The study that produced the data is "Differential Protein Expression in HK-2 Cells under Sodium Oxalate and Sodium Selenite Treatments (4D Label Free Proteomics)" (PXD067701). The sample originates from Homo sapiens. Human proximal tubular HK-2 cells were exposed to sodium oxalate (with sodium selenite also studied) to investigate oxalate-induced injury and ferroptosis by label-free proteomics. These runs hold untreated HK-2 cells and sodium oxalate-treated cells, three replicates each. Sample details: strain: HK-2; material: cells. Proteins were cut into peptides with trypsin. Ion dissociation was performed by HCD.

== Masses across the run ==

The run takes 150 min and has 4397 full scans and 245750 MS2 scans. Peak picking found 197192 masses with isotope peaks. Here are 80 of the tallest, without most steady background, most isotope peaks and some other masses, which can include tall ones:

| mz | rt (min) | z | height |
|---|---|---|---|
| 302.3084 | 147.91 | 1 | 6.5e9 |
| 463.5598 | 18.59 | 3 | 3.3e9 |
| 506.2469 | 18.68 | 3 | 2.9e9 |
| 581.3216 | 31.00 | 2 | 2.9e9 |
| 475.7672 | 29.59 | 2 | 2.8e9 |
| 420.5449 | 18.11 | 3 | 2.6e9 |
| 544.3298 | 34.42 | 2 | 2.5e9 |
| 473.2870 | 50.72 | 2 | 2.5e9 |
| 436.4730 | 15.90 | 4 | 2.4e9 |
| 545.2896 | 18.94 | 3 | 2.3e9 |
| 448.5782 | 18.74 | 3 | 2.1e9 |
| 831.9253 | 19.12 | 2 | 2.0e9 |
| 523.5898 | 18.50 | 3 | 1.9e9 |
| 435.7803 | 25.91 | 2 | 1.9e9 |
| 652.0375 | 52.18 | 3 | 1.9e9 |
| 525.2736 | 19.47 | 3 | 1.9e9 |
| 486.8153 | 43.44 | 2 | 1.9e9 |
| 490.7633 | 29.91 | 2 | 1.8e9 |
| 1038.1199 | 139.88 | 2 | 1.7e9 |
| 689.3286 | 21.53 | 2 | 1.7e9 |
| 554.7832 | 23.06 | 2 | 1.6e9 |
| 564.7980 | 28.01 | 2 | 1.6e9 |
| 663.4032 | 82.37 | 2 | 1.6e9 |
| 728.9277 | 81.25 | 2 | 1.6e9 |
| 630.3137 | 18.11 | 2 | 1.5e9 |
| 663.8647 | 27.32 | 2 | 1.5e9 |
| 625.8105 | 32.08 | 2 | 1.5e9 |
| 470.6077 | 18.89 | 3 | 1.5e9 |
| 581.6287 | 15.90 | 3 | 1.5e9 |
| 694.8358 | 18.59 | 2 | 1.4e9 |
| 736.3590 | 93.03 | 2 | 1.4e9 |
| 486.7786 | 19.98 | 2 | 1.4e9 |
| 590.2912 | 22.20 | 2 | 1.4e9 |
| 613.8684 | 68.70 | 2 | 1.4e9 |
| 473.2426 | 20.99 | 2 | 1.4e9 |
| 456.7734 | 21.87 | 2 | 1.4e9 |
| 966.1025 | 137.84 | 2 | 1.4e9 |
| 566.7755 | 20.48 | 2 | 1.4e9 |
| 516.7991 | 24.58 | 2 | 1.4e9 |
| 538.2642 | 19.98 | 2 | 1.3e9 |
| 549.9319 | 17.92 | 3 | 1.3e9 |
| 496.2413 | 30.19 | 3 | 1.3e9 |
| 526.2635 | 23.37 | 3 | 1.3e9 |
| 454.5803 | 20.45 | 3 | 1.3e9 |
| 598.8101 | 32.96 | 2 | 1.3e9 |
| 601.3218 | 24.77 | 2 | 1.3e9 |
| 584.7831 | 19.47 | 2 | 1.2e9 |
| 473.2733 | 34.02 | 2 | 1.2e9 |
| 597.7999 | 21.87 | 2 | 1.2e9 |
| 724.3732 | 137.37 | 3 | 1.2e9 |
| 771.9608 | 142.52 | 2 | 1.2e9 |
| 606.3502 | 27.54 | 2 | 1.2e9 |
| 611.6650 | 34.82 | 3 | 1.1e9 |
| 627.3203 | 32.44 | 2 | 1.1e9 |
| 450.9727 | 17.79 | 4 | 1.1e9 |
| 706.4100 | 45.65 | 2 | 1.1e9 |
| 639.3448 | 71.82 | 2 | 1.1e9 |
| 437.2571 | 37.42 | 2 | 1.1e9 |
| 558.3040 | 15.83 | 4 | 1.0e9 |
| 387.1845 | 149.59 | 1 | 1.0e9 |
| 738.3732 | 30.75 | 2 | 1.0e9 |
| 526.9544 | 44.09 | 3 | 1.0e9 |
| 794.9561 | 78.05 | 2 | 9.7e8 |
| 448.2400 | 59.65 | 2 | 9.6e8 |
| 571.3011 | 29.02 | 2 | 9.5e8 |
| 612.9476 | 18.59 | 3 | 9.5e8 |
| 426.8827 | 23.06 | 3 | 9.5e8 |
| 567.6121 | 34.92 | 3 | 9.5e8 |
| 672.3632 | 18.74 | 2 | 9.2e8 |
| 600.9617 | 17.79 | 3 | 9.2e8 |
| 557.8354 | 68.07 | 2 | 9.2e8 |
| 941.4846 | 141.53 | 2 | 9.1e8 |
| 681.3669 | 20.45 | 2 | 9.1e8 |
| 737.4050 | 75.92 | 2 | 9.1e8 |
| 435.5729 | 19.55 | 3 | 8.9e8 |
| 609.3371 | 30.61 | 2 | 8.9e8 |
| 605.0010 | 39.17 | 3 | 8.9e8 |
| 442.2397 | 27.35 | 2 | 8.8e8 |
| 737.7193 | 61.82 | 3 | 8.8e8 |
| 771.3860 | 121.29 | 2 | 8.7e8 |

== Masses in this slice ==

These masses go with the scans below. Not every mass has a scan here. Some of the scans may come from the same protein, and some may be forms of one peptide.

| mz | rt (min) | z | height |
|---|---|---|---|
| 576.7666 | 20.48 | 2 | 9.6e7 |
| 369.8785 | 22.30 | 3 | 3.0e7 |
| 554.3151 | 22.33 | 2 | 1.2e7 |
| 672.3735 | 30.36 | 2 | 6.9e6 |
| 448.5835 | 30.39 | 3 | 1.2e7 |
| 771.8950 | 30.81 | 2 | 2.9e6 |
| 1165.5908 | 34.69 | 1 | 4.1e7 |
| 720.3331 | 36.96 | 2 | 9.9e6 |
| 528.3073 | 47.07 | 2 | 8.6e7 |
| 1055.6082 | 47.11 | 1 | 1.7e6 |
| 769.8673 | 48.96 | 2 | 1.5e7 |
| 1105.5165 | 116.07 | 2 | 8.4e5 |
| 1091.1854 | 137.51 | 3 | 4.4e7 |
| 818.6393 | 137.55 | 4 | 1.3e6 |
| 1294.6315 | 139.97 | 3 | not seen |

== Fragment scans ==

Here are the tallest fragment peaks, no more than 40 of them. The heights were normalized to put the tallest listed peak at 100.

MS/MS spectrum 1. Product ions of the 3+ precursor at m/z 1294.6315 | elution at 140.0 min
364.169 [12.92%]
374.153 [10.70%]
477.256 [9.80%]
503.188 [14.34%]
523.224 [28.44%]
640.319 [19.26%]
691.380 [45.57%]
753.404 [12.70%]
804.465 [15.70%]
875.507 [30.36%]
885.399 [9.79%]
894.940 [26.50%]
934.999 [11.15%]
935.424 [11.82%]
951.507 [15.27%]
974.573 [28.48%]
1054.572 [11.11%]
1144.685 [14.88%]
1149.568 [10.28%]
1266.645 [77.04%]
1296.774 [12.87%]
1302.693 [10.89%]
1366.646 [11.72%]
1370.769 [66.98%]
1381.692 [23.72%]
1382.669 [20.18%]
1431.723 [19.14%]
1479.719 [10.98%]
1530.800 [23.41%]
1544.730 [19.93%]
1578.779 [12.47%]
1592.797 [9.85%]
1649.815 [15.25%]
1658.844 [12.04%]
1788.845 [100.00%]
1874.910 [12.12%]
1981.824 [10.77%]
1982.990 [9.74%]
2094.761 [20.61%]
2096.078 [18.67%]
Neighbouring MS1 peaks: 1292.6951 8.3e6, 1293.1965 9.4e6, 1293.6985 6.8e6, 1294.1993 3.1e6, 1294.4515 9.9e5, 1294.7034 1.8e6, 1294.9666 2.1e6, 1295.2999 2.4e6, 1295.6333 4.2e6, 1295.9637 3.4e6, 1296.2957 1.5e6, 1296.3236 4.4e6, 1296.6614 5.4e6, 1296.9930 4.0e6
Fragment ions:
364.17: y3
374.15: b3
477.26: y4
503.19: b4
523.22: internal PFYD
640.32: y5
753.40: y6
894.94: y15^2
1054.57: y9
1266.65: y11
1381.69: y12
1544.73: y13
1788.85: y15
2096.08: y18-18
Proposed peptides:
#1 NMQEPIALHEMDTSNGVLLPFYDPDTSIIYLC[+57.0215]GK, probability 0.90

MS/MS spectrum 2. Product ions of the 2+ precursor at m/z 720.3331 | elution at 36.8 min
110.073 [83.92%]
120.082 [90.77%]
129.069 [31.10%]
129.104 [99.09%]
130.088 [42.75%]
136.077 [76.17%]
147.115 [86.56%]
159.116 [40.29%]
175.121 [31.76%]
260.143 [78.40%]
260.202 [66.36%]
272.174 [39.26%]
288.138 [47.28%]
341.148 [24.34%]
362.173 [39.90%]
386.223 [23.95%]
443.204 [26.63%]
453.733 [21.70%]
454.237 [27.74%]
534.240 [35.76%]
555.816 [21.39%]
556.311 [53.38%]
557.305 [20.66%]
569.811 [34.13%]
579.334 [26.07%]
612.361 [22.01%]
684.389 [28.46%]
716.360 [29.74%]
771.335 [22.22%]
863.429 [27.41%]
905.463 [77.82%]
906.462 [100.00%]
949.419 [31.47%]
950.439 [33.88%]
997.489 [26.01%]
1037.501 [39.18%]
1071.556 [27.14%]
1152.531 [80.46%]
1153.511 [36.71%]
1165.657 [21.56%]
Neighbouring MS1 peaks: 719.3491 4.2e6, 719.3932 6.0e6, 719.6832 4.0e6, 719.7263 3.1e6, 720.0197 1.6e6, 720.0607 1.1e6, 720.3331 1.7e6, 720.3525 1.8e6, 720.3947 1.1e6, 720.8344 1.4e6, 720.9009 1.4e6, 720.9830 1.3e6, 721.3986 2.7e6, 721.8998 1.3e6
Fragment ions:
120.08: imm. F
175.12: y1
260.14: a2
272.17: y2
288.14: b2
386.22: y3
716.36: y6
863.43: y7
950.44: y8
1037.50: y9
1152.53: y10
Proposed peptides:
#1 TWDSSFC[+57.0215]AVNPR, probability 0.99

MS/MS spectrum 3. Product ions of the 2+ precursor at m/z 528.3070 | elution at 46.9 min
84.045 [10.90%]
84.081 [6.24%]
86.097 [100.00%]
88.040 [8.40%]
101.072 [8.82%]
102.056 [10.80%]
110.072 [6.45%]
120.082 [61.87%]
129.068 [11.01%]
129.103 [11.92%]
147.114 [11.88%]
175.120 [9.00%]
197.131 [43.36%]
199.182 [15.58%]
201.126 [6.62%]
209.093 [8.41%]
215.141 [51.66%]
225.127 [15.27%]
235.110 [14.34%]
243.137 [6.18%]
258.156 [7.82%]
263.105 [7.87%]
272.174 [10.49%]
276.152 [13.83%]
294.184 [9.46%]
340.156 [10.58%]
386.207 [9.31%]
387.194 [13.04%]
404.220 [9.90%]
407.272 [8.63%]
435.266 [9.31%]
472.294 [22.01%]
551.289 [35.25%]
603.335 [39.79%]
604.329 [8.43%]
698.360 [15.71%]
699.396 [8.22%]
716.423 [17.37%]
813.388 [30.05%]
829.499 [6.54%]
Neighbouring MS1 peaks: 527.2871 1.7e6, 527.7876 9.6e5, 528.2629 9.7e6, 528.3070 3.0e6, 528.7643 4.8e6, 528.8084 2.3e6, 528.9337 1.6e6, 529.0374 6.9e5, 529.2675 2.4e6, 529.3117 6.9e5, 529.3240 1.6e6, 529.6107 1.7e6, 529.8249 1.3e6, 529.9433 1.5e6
Fragment ions:
84.05: imm. E-18
86.10: imm. L/I
102.06: a1
175.12: y1
209.09: b2-18
272.17: y2
435.27: b4-18
472.29: y4
603.34: y5
699.40: y6-17
716.42: y6
829.50: y7
Proposed peptides:
#1 EPIIMTVPR, probability 0.99

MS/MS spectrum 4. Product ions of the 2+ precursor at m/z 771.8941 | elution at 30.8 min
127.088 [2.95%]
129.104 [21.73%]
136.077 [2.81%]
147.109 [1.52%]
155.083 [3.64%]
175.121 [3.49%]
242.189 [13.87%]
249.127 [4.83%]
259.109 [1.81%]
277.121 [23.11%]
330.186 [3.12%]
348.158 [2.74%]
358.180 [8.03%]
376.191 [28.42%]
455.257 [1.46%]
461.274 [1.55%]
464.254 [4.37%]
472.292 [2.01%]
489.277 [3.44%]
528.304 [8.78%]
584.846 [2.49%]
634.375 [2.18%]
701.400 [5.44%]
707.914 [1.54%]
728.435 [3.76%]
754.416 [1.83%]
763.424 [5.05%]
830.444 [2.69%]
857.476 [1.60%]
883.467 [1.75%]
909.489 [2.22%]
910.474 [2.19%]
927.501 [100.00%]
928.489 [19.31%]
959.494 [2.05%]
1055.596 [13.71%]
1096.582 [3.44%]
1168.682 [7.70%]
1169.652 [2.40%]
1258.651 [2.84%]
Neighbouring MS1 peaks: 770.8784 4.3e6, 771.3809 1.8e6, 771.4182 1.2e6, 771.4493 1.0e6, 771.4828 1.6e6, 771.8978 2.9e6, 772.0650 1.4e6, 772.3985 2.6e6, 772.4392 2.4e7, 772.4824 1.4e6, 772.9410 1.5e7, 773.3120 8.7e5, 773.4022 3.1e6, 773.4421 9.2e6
Fragment ions:
129.10: y1-18
136.08: imm. Y
348.16: b3
959.49: y8
Proposed peptides:
#1 SPYVHYLNTFSSK, probability 0.45

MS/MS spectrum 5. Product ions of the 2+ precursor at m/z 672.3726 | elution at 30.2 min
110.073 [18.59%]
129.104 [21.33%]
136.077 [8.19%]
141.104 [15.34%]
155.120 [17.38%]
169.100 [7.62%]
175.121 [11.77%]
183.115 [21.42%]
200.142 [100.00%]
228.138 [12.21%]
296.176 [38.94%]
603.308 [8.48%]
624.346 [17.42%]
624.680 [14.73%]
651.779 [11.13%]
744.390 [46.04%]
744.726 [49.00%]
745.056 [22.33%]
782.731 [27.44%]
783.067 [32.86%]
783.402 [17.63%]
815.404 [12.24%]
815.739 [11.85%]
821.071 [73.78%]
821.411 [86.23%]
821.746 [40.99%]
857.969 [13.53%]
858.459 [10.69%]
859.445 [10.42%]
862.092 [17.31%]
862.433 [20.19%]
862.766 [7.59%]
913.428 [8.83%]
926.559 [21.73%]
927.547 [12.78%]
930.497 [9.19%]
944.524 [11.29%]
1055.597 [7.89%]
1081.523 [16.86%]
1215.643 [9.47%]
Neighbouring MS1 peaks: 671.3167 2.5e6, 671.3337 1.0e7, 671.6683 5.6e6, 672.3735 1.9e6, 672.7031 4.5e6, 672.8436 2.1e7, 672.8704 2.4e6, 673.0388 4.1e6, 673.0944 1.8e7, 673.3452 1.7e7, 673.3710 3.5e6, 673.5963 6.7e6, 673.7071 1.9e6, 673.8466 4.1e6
Fragment ions:
175.12: y1
926.56: y8
1055.60: y9
1215.64: y10
Proposed peptides:
#1 KC[+57.0215]EPIIMTVPR, probability 0.90

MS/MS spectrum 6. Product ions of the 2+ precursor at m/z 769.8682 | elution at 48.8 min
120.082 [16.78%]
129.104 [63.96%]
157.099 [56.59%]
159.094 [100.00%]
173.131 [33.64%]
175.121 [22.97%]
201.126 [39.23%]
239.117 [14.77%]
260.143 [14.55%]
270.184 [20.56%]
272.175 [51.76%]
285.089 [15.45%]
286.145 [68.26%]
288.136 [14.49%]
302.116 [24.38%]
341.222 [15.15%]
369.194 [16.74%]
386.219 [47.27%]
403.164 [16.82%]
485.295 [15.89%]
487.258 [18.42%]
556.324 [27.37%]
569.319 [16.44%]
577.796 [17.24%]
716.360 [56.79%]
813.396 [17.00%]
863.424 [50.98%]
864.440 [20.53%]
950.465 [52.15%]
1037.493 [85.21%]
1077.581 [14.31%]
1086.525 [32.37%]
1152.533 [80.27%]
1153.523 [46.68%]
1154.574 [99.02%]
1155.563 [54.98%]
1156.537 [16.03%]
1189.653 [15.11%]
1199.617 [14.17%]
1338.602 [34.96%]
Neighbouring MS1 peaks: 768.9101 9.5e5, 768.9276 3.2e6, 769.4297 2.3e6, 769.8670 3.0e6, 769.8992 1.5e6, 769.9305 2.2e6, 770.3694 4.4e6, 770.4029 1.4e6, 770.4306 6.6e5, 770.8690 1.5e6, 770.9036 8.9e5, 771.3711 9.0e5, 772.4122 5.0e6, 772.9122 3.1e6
Against scan 2, this peptide measures about 99.07 Da heavier. Recurring here: scan 2's y1, y2, y3, y6, y7, y9 and y10.
Fragment ions:
120.08: imm. F
159.09: imm. W
173.13: a2
175.12: y1
201.13: b2
260.14: internal TW-28
272.18: y2
288.14: internal TW
302.12: internal WD
369.19: b3-18
386.22: y3
403.16: internal TWD
485.30: y4
556.32: y5
716.36: y6
863.42: y7
950.47: y8
1037.49: y9
1152.53: y10
1153.52: b10
1338.60: y11
Proposed peptides:
#1 VTWDSSFC[+57.0215]AVNPR, probability 0.99

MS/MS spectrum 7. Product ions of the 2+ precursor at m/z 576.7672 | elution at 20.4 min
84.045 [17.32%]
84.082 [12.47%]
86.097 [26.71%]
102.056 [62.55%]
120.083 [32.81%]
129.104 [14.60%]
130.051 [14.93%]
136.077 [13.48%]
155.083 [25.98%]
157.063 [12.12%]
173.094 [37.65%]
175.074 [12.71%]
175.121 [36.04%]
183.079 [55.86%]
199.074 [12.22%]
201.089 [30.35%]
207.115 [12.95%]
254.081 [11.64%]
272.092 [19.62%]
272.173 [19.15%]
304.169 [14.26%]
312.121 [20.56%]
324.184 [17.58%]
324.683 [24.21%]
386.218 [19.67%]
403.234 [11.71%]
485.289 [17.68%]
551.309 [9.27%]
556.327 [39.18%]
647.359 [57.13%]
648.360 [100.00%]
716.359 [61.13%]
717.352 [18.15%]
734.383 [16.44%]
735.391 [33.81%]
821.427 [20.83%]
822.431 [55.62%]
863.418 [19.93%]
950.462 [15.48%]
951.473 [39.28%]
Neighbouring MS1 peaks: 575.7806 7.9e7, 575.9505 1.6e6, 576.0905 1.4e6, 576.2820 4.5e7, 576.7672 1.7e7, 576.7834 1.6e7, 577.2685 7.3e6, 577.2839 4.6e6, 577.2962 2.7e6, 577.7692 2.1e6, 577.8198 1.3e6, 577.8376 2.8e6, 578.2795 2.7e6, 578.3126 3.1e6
Against scan 2, the neutral mass is about 287.13 Da lighter. Recurring here: that scan's y1, y2, y3 and y6.
Fragment ions:
120.08: imm. F
175.07: a2
175.12: y1
272.09: b3-18
272.17: y2
386.22: y3
485.29: y4
556.33: y5
716.36: y6
950.46: y8
Proposed peptides:
#1 DSSFC[+57.0215]AVNPR, probability 0.99

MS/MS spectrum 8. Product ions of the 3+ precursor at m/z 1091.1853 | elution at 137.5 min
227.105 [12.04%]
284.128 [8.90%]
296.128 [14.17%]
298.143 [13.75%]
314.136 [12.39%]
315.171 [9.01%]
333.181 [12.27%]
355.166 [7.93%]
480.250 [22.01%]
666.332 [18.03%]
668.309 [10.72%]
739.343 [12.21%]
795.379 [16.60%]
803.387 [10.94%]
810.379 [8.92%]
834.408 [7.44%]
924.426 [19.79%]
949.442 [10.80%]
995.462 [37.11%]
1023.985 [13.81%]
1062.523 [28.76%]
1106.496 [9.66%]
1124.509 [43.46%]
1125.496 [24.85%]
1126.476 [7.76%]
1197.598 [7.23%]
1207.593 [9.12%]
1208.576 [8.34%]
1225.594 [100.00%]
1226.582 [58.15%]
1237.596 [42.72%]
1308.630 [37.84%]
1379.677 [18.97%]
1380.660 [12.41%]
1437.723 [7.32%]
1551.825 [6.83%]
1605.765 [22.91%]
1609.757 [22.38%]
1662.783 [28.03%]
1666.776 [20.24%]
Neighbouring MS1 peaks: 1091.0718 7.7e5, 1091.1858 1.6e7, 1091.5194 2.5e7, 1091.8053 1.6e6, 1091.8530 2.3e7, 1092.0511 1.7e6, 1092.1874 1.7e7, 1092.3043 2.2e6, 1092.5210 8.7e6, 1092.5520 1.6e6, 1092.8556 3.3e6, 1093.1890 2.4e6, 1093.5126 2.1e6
Fragment ions:
227.11: internal PE
284.13: internal GPE
298.14: internal PEA
314.14: b3-17
315.17: y3-18
333.18: y3
355.17: internal AGPE
480.25: y4
666.33: y5
795.38: y6
803.39: y14^2
834.41: b7
924.43: y7
949.44: b8
995.46: y8
1023.99: y19^2
1062.52: b9
1106.50: y9-18
1124.51: y9
1197.60: a10
1207.59: b10-18
1208.58: b10-17
1225.59: b10
1237.60: y10
1308.63: y11
1379.68: y12
1605.77: y14
1609.76: b14
1662.78: y15
1666.78: b15
Proposed peptides:
#1 KSDLFQDDLYPDTAGPEAALEAEEWFEGK, probability 0.99

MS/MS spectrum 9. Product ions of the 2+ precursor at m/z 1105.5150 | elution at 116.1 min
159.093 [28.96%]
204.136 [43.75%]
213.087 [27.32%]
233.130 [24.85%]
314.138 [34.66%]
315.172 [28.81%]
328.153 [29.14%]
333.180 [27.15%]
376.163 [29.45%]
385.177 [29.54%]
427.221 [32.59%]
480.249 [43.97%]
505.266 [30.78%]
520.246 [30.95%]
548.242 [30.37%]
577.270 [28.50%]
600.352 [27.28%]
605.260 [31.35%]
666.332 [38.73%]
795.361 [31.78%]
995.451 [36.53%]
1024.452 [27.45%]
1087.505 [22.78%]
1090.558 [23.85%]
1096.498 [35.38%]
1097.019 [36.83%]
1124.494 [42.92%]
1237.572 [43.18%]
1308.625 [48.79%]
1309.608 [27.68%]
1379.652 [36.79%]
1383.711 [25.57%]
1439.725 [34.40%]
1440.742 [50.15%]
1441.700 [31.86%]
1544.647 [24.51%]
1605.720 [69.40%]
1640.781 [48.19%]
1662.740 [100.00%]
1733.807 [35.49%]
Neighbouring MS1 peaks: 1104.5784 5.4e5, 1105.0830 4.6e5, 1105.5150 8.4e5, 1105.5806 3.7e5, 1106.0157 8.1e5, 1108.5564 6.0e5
Relative to scan 8, the neutral mass is about 1061.52 Da lighter. Recurring here: that scan's y4, y5, y6, y8, y9, y10, y11 and y12. Moved by the same mass: scan 8's b14 to 548.24 (b5 here), b15 to 605.26 (b6 here).
Fragment ions:
159.09: imm. W
204.14: y2
213.09: internal PD
233.13: a2
314.14: internal PDT
315.17: y3-18
333.18: y3
480.25: y4
520.25: a5
548.24: b5
605.26: b6
666.33: y5
795.36: y6
995.45: y8
1096.50: prec-18^2
1124.49: y9
1237.57: y10
1308.63: y11
1379.65: y12
1544.65: b15
1605.72: y14
1662.74: y15
1733.81: y16
Proposed peptides:
#1 YPDTAGPEAALEAEEWFEGK, probability 0.99

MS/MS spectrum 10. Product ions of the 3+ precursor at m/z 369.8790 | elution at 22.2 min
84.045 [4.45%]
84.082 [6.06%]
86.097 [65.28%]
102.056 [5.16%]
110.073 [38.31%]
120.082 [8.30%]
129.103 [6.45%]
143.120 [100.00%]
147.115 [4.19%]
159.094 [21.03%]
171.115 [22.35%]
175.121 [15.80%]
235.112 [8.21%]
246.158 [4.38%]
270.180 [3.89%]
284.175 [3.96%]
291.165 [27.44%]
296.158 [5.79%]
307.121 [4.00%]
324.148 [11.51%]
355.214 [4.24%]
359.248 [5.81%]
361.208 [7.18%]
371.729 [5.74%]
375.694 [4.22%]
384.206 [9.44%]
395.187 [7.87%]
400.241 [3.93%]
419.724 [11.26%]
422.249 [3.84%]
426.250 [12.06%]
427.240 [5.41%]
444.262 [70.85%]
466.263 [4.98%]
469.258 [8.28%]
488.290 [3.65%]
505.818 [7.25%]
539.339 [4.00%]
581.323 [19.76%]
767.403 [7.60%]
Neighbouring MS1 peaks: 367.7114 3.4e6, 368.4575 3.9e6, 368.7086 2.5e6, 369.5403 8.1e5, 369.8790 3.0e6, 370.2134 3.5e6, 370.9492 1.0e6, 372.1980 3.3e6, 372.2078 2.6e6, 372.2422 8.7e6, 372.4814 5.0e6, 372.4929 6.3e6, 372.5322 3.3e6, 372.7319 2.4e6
Fragment ions:
86.10: imm. L/I
110.07: imm. H
143.12: a2
159.09: imm. W
171.12: b2
175.12: y1
246.16: y2
291.17: y5^2
324.15: internal WH
375.69: y6-17^2
384.21: y6^2
395.19: internal AWH
419.72: y7^2
426.25: y4-18
427.24: y4-17
444.26: y4
469.26: y8^2
581.32: y5
767.40: y6
Proposed peptides:
#1 GIVAWHPTAR, probability 0.99

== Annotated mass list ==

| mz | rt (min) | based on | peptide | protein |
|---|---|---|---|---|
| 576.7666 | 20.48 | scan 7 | DSSFC[+57.0215]AVNPR | CORO1C |
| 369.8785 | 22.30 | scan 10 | GIVAWHPTAR | CORO1C |
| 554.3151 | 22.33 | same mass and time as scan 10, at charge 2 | GIVAWHPTAR | CORO1C |
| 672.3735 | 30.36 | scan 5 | KC[+57.0215]EPIIMTVPR | CORO1C (or a close relative) |
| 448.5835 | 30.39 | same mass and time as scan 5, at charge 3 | KC[+57.0215]EPIIMTVPR | CORO1C (or a close relative) |
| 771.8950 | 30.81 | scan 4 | SPYVHYLNTFSSK (only a guess) | CORO1C, if the peptide is right |
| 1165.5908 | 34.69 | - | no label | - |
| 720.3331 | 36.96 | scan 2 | TWDSSFC[+57.0215]AVNPR | CORO1C |
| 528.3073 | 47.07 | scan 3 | EPIIMTVPR | CORO1C (or a close relative) |
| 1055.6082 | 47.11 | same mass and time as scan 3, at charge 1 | EPIIMTVPR | CORO1C (or a close relative) |
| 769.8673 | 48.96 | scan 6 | VTWDSSFC[+57.0215]AVNPR | CORO1C |
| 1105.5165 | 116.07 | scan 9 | YPDTAGPEAALEAEEWFEGK | CORO1C |
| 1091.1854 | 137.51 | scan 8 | KSDLFQDDLYPDTAGPEAALEAEEWFEGK | CORO1C |
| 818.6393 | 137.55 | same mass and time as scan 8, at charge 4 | KSDLFQDDLYPDTAGPEAALEAEEWFEGK | CORO1C |
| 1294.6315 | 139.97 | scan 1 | NMQEPIALHEMDTSNGVLLPFYDPDTSIIYLC[+57.0215]GK | CORO1C |

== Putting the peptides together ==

- Scans 1, 2, 3, 5, 6, 7, 8, 9 and 10: 9 peptides of Coronin-1C (CORO1C, Q9ULV4). These scans cover residues 32-44, 134-143, 252-285 and 342-381 of its 474 residues. 2 of the peptides could also come from a close relative. Scan 4 may belong here too.